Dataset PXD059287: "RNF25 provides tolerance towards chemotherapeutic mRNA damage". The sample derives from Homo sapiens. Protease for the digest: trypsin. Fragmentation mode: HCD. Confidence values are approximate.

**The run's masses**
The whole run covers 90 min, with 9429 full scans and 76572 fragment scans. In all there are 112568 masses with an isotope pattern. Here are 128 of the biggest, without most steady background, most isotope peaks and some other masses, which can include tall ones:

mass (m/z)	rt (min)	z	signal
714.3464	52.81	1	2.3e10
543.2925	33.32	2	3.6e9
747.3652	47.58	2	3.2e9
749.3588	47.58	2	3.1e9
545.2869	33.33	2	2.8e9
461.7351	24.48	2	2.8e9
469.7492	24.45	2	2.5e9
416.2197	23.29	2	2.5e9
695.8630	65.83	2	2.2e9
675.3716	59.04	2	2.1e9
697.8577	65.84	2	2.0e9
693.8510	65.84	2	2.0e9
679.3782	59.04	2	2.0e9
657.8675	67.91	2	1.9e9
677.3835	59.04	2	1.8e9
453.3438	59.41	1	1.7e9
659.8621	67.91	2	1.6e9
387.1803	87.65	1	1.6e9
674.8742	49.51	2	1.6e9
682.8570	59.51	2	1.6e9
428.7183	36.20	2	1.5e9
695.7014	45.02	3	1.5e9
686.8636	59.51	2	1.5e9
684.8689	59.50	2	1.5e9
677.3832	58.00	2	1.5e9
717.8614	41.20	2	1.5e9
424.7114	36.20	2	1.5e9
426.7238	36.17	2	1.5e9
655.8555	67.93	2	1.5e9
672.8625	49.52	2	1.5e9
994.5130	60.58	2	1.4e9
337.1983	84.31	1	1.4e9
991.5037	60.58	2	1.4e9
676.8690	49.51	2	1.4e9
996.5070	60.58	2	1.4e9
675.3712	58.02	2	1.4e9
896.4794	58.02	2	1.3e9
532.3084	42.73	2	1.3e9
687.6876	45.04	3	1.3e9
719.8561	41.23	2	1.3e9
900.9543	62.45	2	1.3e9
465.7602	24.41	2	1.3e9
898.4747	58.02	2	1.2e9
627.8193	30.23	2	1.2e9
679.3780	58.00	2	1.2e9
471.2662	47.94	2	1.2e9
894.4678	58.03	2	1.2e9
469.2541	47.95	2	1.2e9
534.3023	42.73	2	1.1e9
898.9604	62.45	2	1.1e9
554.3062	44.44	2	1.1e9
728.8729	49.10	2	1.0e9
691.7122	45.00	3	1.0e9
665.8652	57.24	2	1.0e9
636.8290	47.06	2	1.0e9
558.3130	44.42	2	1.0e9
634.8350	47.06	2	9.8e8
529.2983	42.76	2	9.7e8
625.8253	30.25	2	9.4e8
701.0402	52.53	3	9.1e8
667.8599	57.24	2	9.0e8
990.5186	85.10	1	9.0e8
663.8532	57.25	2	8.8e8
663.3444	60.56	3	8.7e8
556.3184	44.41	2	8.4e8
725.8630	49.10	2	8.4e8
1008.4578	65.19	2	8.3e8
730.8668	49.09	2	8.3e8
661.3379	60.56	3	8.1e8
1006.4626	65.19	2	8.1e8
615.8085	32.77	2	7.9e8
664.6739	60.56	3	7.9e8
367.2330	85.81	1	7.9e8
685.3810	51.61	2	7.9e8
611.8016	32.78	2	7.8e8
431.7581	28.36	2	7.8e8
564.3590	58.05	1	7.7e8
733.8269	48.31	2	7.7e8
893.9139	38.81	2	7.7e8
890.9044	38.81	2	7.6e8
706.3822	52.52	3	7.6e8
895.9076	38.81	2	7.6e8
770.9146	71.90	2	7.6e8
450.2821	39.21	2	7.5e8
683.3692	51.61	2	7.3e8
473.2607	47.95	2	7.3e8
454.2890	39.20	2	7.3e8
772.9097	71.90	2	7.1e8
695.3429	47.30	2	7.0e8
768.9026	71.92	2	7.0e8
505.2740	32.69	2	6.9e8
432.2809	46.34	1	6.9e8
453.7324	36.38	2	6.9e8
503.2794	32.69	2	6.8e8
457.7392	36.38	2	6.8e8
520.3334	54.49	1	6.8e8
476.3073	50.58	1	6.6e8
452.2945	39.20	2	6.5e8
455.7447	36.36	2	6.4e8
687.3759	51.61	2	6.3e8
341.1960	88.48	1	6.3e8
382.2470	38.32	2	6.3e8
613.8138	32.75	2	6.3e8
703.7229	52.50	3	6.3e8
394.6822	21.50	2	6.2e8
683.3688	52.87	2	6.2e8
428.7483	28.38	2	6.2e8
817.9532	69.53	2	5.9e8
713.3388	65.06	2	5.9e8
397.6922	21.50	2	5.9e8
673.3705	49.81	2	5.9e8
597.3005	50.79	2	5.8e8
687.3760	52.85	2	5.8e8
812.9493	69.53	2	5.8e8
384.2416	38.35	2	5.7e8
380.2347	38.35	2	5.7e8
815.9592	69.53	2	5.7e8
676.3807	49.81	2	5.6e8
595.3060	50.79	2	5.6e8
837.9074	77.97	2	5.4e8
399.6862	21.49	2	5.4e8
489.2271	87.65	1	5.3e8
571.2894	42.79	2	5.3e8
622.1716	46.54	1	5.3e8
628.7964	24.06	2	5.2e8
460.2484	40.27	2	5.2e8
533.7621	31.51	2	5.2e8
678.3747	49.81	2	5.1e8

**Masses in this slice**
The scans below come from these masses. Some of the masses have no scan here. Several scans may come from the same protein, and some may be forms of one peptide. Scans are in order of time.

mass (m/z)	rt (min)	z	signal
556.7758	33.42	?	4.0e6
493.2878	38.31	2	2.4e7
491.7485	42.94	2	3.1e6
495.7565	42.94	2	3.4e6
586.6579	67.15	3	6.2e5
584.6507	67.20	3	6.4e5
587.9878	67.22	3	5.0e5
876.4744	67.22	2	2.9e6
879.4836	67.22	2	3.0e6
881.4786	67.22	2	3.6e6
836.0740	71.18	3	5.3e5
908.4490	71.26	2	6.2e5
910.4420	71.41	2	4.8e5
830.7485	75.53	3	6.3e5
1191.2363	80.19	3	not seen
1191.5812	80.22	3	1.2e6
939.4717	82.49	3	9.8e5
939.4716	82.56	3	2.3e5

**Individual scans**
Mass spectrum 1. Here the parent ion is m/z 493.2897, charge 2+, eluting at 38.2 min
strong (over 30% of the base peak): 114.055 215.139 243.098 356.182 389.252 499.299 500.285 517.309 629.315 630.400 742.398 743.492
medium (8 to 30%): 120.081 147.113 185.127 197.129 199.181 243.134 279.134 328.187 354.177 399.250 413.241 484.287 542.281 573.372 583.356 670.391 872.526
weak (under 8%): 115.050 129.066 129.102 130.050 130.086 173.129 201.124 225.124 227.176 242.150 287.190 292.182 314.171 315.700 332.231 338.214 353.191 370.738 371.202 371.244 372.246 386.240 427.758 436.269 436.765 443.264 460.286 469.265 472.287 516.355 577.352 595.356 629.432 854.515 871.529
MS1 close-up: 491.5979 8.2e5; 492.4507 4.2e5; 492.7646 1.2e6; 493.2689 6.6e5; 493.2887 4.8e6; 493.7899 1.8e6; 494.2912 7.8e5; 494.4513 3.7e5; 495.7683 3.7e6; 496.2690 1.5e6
Sequences that fit:
- [Acetyl]-AEILQK[GG]K (0.90)
- [Acetyl]-AELIQK[GG]K (0.10)
I/L variants: identical fragment masses.
From: Poly(A) polymerase gamma (PAPOLG, Q9BWT3) (or a close relative)
Fragment assignments for the first candidate: 147.113 (y1 +K), 389.252 (y2 +K[GG]), 517.309 (y3 +Q), 630.400 (y4 +L), 315.700 (y4^2), 372.246 (y5^2 +I), 872.526 (y6 +E), 436.765 (y6^2), 114.055 (b1 +[Acetyl]-A), 243.098 (b2 +E), 356.182 (b3 +I), 469.265 (b4 +L), 129.102 (y1-H2O), 130.086 (y1-NH3), 499.299 (y3-H2O), 500.285 (y3-NH3), 854.515 (y6-H2O), 427.758 (y6-H2O^2), 328.187 (a3), 484.287 (precursor-H2O^2), 199.181 (int(IL-CO)), 215.139 (int(EI-CO)), 225.124 (int(EI-H2O)), 227.176 (int(IL)), 242.150 (int(LQ)), 243.134 (int(EI)), 371.202 (int(QK[GG]))

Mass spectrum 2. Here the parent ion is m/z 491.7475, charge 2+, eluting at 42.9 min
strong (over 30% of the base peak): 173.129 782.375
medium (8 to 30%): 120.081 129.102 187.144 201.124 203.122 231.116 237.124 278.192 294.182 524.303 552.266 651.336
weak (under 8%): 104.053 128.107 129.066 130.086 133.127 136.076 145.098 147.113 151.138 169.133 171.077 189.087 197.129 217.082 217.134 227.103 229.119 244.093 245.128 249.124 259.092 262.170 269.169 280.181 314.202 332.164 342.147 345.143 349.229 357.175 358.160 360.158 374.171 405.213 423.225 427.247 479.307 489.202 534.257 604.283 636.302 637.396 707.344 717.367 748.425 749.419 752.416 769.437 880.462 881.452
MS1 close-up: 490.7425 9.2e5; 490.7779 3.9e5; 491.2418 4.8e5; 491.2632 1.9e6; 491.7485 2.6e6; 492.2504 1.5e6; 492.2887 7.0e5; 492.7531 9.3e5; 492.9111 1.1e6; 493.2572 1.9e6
Sequences that fit:
- TVMVEEFK (0.99)
From: Poly(A) polymerase gamma (PAPOLG, Q9BWT3)
Fragment assignments: 147.113 (y1 +K), 294.182 (y2 +F), 423.225 (y3 +E), 552.266 (y4 +E), 651.336 (y5 +V), 782.375 (y6 +M), 881.452 (y7 +V), 201.124 (b2 +TV), 332.164 (b3 +M), 129.102 (y1-H2O), 130.086 (y1-NH3), 405.213 (y3-H2O), 534.257 (y4-H2O), 173.129 (a2), 203.122 (int(VM-CO)), 229.119 (int(VE)), 231.116 (int(VM)), 259.092 (int(EE)), 342.147 (int(MVE-H2O)), 358.160 (int(VEE)), 360.158 (int(MVE)), 489.202 (int(MVEE)), 104.053 (imm M), 120.081 (imm F)

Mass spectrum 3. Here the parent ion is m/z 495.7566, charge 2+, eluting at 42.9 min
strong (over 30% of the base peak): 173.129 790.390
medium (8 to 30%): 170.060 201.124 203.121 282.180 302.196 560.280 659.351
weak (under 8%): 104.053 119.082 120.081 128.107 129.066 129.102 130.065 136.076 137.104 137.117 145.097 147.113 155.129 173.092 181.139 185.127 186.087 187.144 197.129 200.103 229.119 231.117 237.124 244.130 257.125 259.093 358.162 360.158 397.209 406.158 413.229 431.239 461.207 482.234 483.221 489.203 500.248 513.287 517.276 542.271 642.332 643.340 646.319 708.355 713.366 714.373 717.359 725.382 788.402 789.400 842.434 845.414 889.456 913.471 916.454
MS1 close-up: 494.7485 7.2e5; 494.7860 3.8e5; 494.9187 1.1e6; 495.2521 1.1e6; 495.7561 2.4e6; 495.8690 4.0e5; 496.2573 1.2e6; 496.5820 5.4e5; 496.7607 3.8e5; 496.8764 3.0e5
Relative to scan 2, the neutral mass is about 8.02 Da heavier. Shared peaks include that scan's b2. Moved by the same mass: that scan's y1 to 155.129, y2 to 302.196, y5 to 659.351, y6 to 790.390, y7 to 889.456.
Sequences that fit:
- TVMVEEFK[Label:13C(6)15N(2)] (0.99)
From: Poly(A) polymerase gamma (PAPOLG, Q9BWT3)
Fragment assignments: 155.129 (y1 +K[Label:13C(6)15N(2)]), 302.196 (y2 +F), 659.351 (y5 +VEE), 790.390 (y6 +M), 889.456 (y7 +V), 201.124 (b2 +TV), 431.239 (b4 +MV), 560.280 (b5 +E), 137.117 (y1-H2O), 642.332 (y5-NH3), 413.229 (b4-H2O), 542.271 (b5-H2O), 173.129 (a2), 203.121 (int(VM-CO)), 229.119 (int(VE)), 231.117 (int(VM)), 259.093 (int(EE)), 358.162 (int(VEE)), 360.158 (int(MVE)), 489.203 (int(MVEE)), 104.053 (imm M), 120.081 (imm F)

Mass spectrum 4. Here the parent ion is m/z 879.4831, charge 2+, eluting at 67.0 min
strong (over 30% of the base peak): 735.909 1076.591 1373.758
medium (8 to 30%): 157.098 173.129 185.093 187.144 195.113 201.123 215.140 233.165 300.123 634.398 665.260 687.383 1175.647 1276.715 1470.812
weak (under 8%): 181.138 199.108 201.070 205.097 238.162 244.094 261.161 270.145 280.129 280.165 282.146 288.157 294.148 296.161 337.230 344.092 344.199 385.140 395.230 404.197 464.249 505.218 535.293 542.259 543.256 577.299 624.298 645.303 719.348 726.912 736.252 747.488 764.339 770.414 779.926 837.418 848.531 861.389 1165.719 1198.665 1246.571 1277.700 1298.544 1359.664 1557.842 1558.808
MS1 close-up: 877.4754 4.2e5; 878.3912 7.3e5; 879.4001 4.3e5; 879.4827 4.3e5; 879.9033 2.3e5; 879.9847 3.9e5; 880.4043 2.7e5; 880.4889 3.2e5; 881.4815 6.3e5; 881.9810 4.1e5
Sequences that fit:
- TVSPPTVC[+125.0477]TIPTVVGR[+6.0201] (0.90)
From: Poly(A) polymerase gamma (PAPOLG, Q9BWT3)
Fragment assignments: 181.138 (y1 +R[+6.0201]), 238.162 (y2 +G), 337.230 (y3 +V), 634.398 (y6 +PTV), 747.488 (y7 +I), 848.531 (y8 +T), 1076.591 (y9 +C[+125.0477]), 1175.647 (y10 +V), 1276.715 (y11 +T), 1373.758 (y12 +P), 687.383 (y12^2), 1470.812 (y13 +P), 735.909 (y13^2), 1557.842 (y14 +S), 201.123 (b2 +TV), 288.157 (b3 +S), 726.912 (y13-H2O^2), 770.414 (y14-H2O^2), 270.145 (b3-H2O), 464.249 (b5-H2O), 173.129 (a2), 157.098 (int(VG)), 185.093 (int(SP)), 187.144 (int(TI-CO)), 195.113 (int(PP)), 199.108 (int(PT)), 215.140 (int(TI)), 282.146 (int(SPP)), 296.161 (int(PPT)), 395.230 (int(PPTV))

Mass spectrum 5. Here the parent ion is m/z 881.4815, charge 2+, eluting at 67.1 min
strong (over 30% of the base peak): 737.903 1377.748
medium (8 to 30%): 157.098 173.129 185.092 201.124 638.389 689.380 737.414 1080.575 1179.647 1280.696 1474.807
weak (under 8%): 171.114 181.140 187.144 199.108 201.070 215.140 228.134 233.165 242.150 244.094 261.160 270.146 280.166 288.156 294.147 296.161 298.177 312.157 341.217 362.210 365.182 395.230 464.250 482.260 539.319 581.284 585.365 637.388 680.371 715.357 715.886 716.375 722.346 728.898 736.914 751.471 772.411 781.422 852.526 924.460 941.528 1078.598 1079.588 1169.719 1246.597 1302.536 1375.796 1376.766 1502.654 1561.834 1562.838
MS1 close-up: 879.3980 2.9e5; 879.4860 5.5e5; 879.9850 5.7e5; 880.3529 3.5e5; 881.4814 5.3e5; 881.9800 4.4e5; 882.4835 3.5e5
Relative to scan 4, this peptide measures about 4.00 Da heavier. Recurring here: that scan's b2 and b3. Moved by the same mass: that scan's y3 to 341.217, y6 to 638.389, y7 to 751.471, y8 to 852.526, y9 to 1080.575.
Sequences that fit:
- TVSPPTVC[+125.0477]TIPTVVGR[+10.0083] (0.90)
From: Poly(A) polymerase gamma (PAPOLG, Q9BWT3)
Fragment assignments: 242.150 (y2 +GR[+10.0083]), 341.217 (y3 +V), 638.389 (y6 +PTV), 751.471 (y7 +I), 852.526 (y8 +T), 1080.575 (y9 +C[+125.0477]), 1179.647 (y10 +V), 1280.696 (y11 +T), 1377.748 (y12 +P), 689.380 (y12^2), 1474.807 (y13 +P), 737.903 (y13^2), 1561.834 (y14 +S), 781.422 (y14^2), 201.124 (b2 +TV), 288.156 (b3 +S), 482.260 (b5 +PP), 680.371 (y12-H2O^2), 728.898 (y13-H2O^2), 772.411 (y14-H2O^2), 270.146 (b3-H2O), 464.250 (b5-H2O), 173.129 (a2), 157.098 (int(VG)), 171.114 (int(PT-CO)), 185.092 (int(SP)), 187.144 (int(TI-CO)), 199.108 (int(PT)), 215.140 (int(TI)), 280.166 (int(PTV-H2O)), 296.161 (int(PPT)), 298.177 (int(PTV)), 395.230 (int(PPTV)), 1562.838 (y14 isotope)

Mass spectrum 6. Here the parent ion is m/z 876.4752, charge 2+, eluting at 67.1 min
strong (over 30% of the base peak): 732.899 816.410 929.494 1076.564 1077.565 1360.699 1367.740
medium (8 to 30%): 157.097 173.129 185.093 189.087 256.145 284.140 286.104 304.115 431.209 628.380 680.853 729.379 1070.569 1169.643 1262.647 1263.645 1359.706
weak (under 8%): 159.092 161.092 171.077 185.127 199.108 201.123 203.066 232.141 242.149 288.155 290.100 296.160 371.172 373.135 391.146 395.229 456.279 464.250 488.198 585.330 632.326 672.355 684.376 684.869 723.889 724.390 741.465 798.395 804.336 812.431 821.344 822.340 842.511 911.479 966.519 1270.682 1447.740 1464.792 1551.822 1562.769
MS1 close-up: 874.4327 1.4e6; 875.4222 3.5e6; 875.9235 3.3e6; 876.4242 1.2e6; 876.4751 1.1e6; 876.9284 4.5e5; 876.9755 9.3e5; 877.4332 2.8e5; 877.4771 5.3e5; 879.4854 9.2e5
Compared with scan 4, the neutral mass is about 6.02 Da lighter. Shared peaks include that scan's b2 and b3. Moved by the same mass: that scan's y2 to 232.141, y6 to 628.380, y7 to 741.465, y8 to 842.511, y9 to 1070.569.
Sequences that fit:
- TVSPPTVC[+125.0477]TIPTVVGR (0.90)
From: Poly(A) polymerase gamma (PAPOLG, Q9BWT3)
Fragment assignments: 232.141 (y2 +GR), 628.380 (y6), 741.465 (y7 +I), 842.511 (y8 +T), 1070.569 (y9 +C[+125.0477]), 1169.643 (y10 +V), 585.330 (y10^2), 1270.682 (y11 +T), 1367.740 (y12 +P), 684.376 (y12^2), 1464.792 (y13 +P), 732.899 (y13^2), 1551.822 (y14 +S), 201.123 (b2 +TV), 288.155 (b3 +S), 723.889 (y13-H2O^2), 724.390 (y13-NH3^2), 464.250 (b5-H2O), 173.129 (a2), 296.160 (int(PPT)), 395.229 (int(PPTV))

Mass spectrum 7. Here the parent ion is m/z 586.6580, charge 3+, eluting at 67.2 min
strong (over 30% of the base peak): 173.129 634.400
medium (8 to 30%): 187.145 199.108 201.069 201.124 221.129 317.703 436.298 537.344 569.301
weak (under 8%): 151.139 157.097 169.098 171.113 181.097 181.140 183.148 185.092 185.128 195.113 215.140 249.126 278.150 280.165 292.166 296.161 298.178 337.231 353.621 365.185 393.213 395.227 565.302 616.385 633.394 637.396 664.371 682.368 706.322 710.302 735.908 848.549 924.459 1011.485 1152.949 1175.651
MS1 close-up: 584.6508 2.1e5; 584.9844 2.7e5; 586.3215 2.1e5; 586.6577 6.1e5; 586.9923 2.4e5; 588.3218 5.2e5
Same neutral mass as scan 4, at another charge and at about the same time. Recurring here: that scan's b2, y1, y3, y6, y10 and y13^2.
Sequences that fit:
- TVSPPTVC[+125.0477]TIPTVVGR[+6.0201] (0.90)
From: Poly(A) polymerase gamma (PAPOLG, Q9BWT3)
Fragment assignments: 181.140 (y1 +R[+6.0201]), 337.231 (y3 +VG), 436.298 (y4 +V), 537.344 (y5 +T), 634.400 (y6 +P), 317.703 (y6^2), 1175.651 (y10), 735.908 (y13^2 +PPT), 201.124 (b2 +TV), 682.368 (b7), 1011.485 (b9 +C[+125.0477]T), 616.385 (y6-H2O), 565.302 (b6-H2O), 664.371 (b7-H2O), 173.129 (a2), 157.097 (int(VG)), 171.113 (int(PT-CO)), 181.097 (int(PT-H2O)), 185.092 (int(SP)), 187.145 (int(TI-CO)), 195.113 (int(PP)), 199.108 (int(PT)), 215.140 (int(TI)), 278.150 (int(PPT-H2O)), 280.165 (int(PTV-H2O)), 296.161 (int(PPT)), 298.178 (int(PTV)), 395.227 (int(PPTV))

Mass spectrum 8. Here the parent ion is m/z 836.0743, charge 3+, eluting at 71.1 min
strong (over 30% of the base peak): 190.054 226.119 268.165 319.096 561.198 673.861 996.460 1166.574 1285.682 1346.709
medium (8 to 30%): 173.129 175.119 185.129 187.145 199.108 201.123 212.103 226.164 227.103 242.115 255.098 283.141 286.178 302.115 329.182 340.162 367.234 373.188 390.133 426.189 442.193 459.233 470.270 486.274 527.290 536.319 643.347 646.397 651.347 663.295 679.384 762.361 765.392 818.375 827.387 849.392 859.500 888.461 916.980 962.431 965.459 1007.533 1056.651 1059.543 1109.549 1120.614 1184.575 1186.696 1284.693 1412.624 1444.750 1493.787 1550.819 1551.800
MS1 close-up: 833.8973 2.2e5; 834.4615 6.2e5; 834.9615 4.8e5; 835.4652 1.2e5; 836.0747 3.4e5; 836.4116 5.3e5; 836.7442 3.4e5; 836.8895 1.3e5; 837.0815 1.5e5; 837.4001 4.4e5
Sequences that fit:
- [Acetyl]-M[Oxidation]EANGLGPQGFPELK[GG]NDTFLR (0.99)
From: Uroporphyrinogen decarboxylase (UROD, P06132)
Fragment assignments: 175.119 (y1 +R), 536.319 (y4 +TFL), 651.347 (y5 +D), 765.392 (y6 +N), 1007.533 (y7 +K[GG]), 1120.614 (y8 +L), 1346.709 (y10 +PE), 673.861 (y10^2), 1493.787 (y11 +F), 888.461 (y14^2 +PQG), 916.980 (y15^2 +G), 190.054 (b1 +[Acetyl]-M[Oxidation]), 319.096 (b2 +E), 390.133 (b3 +A), 561.198 (b5 +NG), 255.098 (b2-CH4SO), 268.165 (int(LGP)), 283.141 (int(GPQ)), 340.162 (int(GPQG)), 470.270 (int(LK[GG]N))

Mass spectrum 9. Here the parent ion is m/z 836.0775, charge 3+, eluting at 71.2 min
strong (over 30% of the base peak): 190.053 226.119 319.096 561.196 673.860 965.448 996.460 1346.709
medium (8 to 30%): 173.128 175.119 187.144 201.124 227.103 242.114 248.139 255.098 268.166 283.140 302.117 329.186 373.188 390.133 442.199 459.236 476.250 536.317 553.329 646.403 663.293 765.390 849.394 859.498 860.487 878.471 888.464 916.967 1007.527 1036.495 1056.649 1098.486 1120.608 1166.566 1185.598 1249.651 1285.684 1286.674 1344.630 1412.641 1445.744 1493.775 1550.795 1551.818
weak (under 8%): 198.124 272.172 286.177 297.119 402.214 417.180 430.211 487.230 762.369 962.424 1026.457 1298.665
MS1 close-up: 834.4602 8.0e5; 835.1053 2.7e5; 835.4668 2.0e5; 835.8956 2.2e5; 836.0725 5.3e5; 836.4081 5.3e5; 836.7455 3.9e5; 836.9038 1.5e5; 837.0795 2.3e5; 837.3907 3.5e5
Same precursor as scan 8 and at about the same time. Recurring here: scan 8's y6, y7, y8, y10, y10^2, y11, y14^2 and y15^2.
Sequences that fit:
- [Acetyl]-M[Oxidation]EANGLGPQGFPELK[GG]NDTFLR (0.99)
From: Uroporphyrinogen decarboxylase (UROD, P06132)
Fragment assignments: 175.119 (y1 +R), 536.317 (y4 +TFL), 765.390 (y6 +ND), 1007.527 (y7 +K[GG]), 1120.608 (y8 +L), 1249.651 (y9 +E), 1346.709 (y10 +P), 673.860 (y10^2), 1493.775 (y11 +F), 1550.795 (y12 +G), 888.464 (y14^2 +PQ), 916.967 (y15^2 +G), 190.053 (b1 +[Acetyl]-M[Oxidation]), 319.096 (b2 +E), 390.133 (b3 +A), 561.196 (b5 +NG), 255.098 (b2-CH4SO), 198.124 (int(PQ-CO)), 226.119 (int(PQ)), 227.103 (int(PE)), 268.166 (int(LGP)), 283.140 (int(GPQ)), 430.211 (int(PQGF))

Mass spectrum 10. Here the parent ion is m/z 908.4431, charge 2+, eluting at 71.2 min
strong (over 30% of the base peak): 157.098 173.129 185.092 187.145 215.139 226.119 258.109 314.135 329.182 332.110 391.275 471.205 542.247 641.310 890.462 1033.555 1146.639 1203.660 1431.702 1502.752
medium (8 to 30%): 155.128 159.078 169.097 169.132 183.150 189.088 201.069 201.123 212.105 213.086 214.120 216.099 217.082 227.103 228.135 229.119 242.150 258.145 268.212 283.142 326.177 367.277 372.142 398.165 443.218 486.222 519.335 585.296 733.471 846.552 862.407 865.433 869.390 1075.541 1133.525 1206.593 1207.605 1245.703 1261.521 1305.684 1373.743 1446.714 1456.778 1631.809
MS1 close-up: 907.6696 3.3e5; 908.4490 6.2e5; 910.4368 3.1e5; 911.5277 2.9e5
Sequences that fit:
- SPEAC[+125.0477]C[+125.0477]ELTLQPLR[+6.0201] (0.90)
From: Uroporphyrinogen decarboxylase (UROD, P06132)
Fragment assignments: 391.275 (y3 +PLR[+6.0201]), 519.335 (y4 +Q), 733.471 (y6 +TL), 846.552 (y7 +L), 1203.660 (y9 +C[+125.0477]E), 1431.702 (y10 +C[+125.0477]), 1502.752 (y11 +A), 1631.809 (y12 +E), 185.092 (b2 +SP), 314.135 (b3 +E), 157.098 (a2)

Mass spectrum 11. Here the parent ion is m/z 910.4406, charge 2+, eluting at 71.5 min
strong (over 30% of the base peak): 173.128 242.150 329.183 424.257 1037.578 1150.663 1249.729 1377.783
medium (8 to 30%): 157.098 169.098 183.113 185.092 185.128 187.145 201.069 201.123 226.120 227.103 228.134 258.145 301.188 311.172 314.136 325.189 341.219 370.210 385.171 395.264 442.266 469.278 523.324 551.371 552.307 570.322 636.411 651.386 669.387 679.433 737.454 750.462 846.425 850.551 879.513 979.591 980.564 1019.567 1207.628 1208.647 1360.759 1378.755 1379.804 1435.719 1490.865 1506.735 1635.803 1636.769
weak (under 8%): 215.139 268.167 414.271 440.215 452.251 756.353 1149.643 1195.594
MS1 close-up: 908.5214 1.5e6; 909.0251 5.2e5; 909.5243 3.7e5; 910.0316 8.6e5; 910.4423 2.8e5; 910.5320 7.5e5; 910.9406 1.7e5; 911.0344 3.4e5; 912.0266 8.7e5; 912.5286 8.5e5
Against scan 10, this peptide measures about 4.00 Da heavier. Shared peaks include that scan's b2 and b3. Shifted by that mass: scan 10's y3 to 395.264, y4 to 523.324, y6 to 737.454, y7 to 850.551, y9 to 1207.628.
Sequences that fit:
- SPEAC[+125.0477]C[+125.0477]ELTLQPLR[+10.0083] (0.90)
From: Uroporphyrinogen decarboxylase (UROD, P06132)
Fragment assignments: 185.128 (y1 +R[+10.0083]), 395.264 (y3 +PL), 523.324 (y4 +Q), 636.411 (y5 +L), 737.454 (y6 +T), 850.551 (y7 +L), 979.591 (y8 +E), 1207.628 (y9 +C[+125.0477]), 1435.719 (y10 +C[+125.0477]), 1506.735 (y11 +A), 1635.803 (y12 +E), 185.092 (b2 +SP), 314.136 (b3 +E), 385.171 (b4 +A), 157.098 (a2)

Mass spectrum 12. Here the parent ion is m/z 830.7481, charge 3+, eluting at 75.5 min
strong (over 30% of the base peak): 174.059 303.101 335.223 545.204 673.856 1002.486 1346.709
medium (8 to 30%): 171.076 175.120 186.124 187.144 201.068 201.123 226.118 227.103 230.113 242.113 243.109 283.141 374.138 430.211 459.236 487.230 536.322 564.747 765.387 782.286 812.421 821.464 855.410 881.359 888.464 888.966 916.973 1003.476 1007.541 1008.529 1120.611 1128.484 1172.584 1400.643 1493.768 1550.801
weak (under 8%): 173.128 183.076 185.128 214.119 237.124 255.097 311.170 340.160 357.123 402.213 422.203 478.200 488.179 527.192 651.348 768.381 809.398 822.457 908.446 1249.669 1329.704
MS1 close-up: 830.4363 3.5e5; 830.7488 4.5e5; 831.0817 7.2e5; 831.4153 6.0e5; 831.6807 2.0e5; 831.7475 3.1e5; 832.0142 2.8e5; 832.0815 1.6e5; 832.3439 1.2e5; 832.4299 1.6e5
Against scan 8, this peptide measures about 15.98 Da lighter. Recurring here: that scan's y6, y7, y8, y10, y10^2, y11, y14^2 and y15^2.
Sequences that fit:
- [Acetyl]-MEANGLGPQGFPELK[GG]NDTFLR (0.90)
From: Uroporphyrinogen decarboxylase (UROD, P06132)
Fragment assignments: 175.120 (y1 +R), 536.322 (y4 +TFL), 651.348 (y5 +D), 765.387 (y6 +N), 1007.541 (y7 +K[GG]), 1120.611 (y8 +L), 1249.669 (y9 +E), 1346.709 (y10 +P), 673.856 (y10^2), 1493.768 (y11 +F), 1550.801 (y12 +G), 888.464 (y14^2 +PQ), 916.973 (y15^2 +G), 174.059 (b1 +[Acetyl]-M), 303.101 (b2 +E), 374.138 (b3 +A), 488.179 (b4 +N), 545.204 (b5 +G), 1329.704 (y10-NH3), 908.446 (y15-NH3^2), 527.192 (b5-H2O), 226.118 (int(PQ)), 227.103 (int(PE)), 243.109 (int(ANG)), 283.141 (int(GPQ)), 340.160 (int(GPQG)), 430.211 (int(PQGF)), 888.966 (y14^2 isotope)

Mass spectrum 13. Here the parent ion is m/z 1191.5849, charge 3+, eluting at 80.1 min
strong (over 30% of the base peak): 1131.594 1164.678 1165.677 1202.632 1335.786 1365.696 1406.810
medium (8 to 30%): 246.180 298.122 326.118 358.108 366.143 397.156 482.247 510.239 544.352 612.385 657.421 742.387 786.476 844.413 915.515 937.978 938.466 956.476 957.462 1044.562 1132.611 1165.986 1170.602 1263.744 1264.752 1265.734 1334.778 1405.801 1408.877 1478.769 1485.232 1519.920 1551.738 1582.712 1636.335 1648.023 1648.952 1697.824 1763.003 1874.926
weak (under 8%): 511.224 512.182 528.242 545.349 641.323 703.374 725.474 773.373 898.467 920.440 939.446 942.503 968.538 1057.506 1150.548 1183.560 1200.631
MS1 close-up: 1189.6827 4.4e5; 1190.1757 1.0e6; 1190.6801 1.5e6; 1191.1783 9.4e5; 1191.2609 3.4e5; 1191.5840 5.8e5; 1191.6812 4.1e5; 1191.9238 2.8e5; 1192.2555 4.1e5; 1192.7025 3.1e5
Sequences that fit:
- EC[+125.0477]VGK[+114.0429]TVTLQGNLDPC[+125.0477]ALYASEEEIGQLVK picked at isotope +1 (0.90)
From: Uroporphyrinogen decarboxylase (UROD, P06132)
Fragment assignments: 246.180 (y2 +VK), 544.352 (y5 +GQL), 786.476 (y7 +EI), 915.515 (y8 +E), 1044.562 (y9 +E), 1131.594 (y10 +S), 1202.632 (y11 +A), 1365.696 (y12 +Y), 1478.769 (y13 +L), 1874.926 (y16 +PC[+125.0477]A), 937.978 (y16^2), 358.108 (b2 +EC[+125.0477]), 1057.506 (b8), 1170.602 (b9 +L), 1697.824 (b14), 397.156 (int(PC[+125.0477]A)), 510.239 (int(PC[+125.0477]AL)), 512.182 (int(DPC[+125.0477]A))

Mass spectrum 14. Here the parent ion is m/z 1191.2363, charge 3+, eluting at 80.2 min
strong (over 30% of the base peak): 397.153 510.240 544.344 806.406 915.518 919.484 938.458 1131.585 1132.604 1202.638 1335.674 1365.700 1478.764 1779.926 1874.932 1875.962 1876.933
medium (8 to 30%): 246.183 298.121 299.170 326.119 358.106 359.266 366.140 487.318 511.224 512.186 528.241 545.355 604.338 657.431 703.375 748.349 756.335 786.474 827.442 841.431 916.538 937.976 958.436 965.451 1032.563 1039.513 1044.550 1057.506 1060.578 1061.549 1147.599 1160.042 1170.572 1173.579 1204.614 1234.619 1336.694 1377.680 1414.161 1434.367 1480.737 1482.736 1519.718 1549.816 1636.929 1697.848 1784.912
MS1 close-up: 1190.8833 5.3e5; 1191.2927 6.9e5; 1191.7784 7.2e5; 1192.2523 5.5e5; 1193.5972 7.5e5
Sequences that fit:
- EC[+125.0477]VGK[+114.0429]TVTLQGNLDPC[+125.0477]ALYASEEEIGQLVK (0.90)
From: Uroporphyrinogen decarboxylase (UROD, P06132)
Fragment assignments: 246.183 (y2 +VK), 359.266 (y3 +L), 487.318 (y4 +Q), 544.344 (y5 +G), 657.431 (y6 +I), 786.474 (y7 +E), 915.518 (y8 +E), 1044.550 (y9 +E), 1131.585 (y10 +S), 1202.638 (y11 +A), 1365.700 (y12 +Y), 1478.764 (y13 +L), 1549.816 (y14 +A), 1874.932 (y16 +PC[+125.0477]), 937.976 (y16^2), 358.106 (b2 +EC[+125.0477]), 756.335 (b5 +VGK[+114.0429]), 1057.506 (b8 +TVT), 1170.572 (b9 +L), 1697.848 (b14), 938.458 (b7-H2O), 298.121 (int(PC[+125.0477]-CO)), 299.170 (int(LQG)), 326.119 (int(PC[+125.0477])), 397.153 (int(PC[+125.0477]A)), 510.240 (int(PC[+125.0477]AL)), 512.186 (int(DPC[+125.0477]A))

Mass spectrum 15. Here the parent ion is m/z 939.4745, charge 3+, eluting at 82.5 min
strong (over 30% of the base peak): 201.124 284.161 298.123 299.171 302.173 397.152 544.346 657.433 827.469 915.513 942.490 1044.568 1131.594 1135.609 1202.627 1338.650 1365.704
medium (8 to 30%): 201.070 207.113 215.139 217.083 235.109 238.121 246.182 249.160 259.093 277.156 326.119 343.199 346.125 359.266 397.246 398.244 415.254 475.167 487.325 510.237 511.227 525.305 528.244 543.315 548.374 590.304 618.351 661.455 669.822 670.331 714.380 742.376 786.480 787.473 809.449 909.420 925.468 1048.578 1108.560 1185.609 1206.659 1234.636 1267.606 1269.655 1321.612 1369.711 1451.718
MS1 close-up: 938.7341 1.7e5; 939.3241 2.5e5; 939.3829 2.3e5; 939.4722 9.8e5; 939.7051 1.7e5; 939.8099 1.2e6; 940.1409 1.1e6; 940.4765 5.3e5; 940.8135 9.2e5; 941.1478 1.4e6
Against scan 14, the neutral mass is about 755.29 Da lighter. Recurring here: scan 14's y5, y6, y7, y8, y9, y10, y11 and y12.
Sequences that fit:
- TVTLQGNLDPC[+125.0477]ALYASEEEIGQLVK (0.90)
From: Uroporphyrinogen decarboxylase (UROD, P06132)
Fragment assignments: 246.182 (y2 +VK), 359.266 (y3 +L), 487.325 (y4 +Q), 544.346 (y5 +G), 657.433 (y6 +I), 786.480 (y7 +E), 915.513 (y8 +E), 1044.568 (y9 +E), 1131.594 (y10 +S), 1202.627 (y11 +A), 1365.704 (y12 +Y), 201.124 (b2 +TV), 302.173 (b3 +T), 415.254 (b4 +L), 543.315 (b5 +Q), 714.380 (b7 +GN), 827.469 (b8 +L), 942.490 (b9 +D), 1267.606 (b11 +PC[+125.0477]), 1338.650 (b12 +A), 1451.718 (b13 +L), 1185.609 (y11-NH3), 284.161 (b3-H2O), 397.246 (b4-H2O), 525.305 (b5-H2O), 809.449 (b8-H2O), 925.468 (b9-NH3), 1321.612 (b12-NH3), 207.113 (int(YA-CO)), 215.139 (int(TL)), 217.083 (int(SE)), 235.109 (int(YA)), 249.160 (int(LY-CO)), 259.093 (int(EE)), 277.156 (int(LY)), 298.123 (int(PC[+125.0477]-CO)), 299.171 (int(LQG)), 326.119 (int(PC[+125.0477])), 343.199 (int(TLQ)), 346.125 (int(SEE)), 397.152 (int(PC[+125.0477]A)), 398.244 (int(GQLV)), 475.167 (int(SEEE)), 510.237 (int(PC[+125.0477]AL))

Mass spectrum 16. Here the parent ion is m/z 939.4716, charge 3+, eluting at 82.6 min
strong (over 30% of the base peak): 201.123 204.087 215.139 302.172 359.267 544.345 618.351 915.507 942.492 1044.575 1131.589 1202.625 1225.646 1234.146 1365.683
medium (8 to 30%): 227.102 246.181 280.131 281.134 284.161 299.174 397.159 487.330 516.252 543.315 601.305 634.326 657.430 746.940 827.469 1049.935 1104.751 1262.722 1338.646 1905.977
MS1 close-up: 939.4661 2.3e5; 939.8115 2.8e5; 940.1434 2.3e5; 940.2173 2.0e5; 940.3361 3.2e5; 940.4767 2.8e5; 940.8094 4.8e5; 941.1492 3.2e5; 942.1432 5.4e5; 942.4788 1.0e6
Same precursor as scan 15 and at about the same time. Recurring here: that scan's y4, y5, y6, y8, y9, y10, y11 and y12.
Sequences that fit:
- TVTLQGNLDPC[+125.0477]ALYASEEEIGQLVK (0.90)
From: Uroporphyrinogen decarboxylase (UROD, P06132)
Fragment assignments: 246.181 (y2 +VK), 359.267 (y3 +L), 487.330 (y4 +Q), 544.345 (y5 +G), 657.430 (y6 +I), 915.507 (y8 +EE), 1044.575 (y9 +E), 1131.589 (y10 +S), 1202.625 (y11 +A), 1365.683 (y12 +Y), 201.123 (b2 +TV), 302.172 (b3 +T), 543.315 (b5 +LQ), 827.469 (b8 +GNL), 942.492 (b9 +D), 1338.646 (b12 +PC[+125.0477]A), 284.161 (b3-H2O), 215.139 (int(TL)), 299.174 (int(LQG))

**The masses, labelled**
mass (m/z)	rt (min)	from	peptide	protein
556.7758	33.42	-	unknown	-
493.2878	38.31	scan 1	[Acetyl]-AEILQK[GG]K	PAPOLG (or a close relative)
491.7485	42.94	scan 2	TVMVEEFK	PAPOLG
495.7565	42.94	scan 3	TVMVEEFK[Label:13C(6)15N(2)]	PAPOLG
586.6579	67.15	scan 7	TVSPPTVC[+125.0477]TIPTVVGR[+6.0201]	PAPOLG
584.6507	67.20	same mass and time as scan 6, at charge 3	TVSPPTVC[+125.0477]TIPTVVGR	PAPOLG
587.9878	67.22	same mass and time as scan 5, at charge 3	TVSPPTVC[+125.0477]TIPTVVGR[+10.0083]	PAPOLG
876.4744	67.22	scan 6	TVSPPTVC[+125.0477]TIPTVVGR	PAPOLG
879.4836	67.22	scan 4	TVSPPTVC[+125.0477]TIPTVVGR[+6.0201]	PAPOLG
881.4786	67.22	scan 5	TVSPPTVC[+125.0477]TIPTVVGR[+10.0083]	PAPOLG
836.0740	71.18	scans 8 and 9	[Acetyl]-M[Oxidation]EANGLGPQGFPELK[GG]NDTFLR	UROD
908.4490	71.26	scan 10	SPEAC[+125.0477]C[+125.0477]ELTLQPLR[+6.0201]	UROD
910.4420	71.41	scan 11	SPEAC[+125.0477]C[+125.0477]ELTLQPLR[+10.0083]	UROD
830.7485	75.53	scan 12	[Acetyl]-MEANGLGPQGFPELK[GG]NDTFLR	UROD
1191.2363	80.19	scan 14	EC[+125.0477]VGK[+114.0429]TVTLQGNLDPC[+125.0477]ALYASEEEIGQLVK	UROD
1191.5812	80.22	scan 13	EC[+125.0477]VGK[+114.0429]TVTLQGNLDPC[+125.0477]ALYASEEEIGQLVK picked at isotope +1	UROD
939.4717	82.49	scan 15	TVTLQGNLDPC[+125.0477]ALYASEEEIGQLVK	UROD
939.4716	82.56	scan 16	TVTLQGNLDPC[+125.0477]ALYASEEEIGQLVK	UROD

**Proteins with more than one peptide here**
- Scans 1, 2, 3, 4, 5, 6 and 7: 3 peptides of Poly(A) polymerase gamma (PAPOLG, Q9BWT3). These scans cover residues 334-341, 498-504 and 597-612 of its 736 residues. 1 of the peptides could also come from a close relative.
- Scans 8, 9, 10, 11, 12, 13, 14, 15 and 16: 4 peptides of Uroporphyrinogen decarboxylase (UROD, P06132). These scans cover residues 1-21, 61-74 and 293-322 of its 367 residues.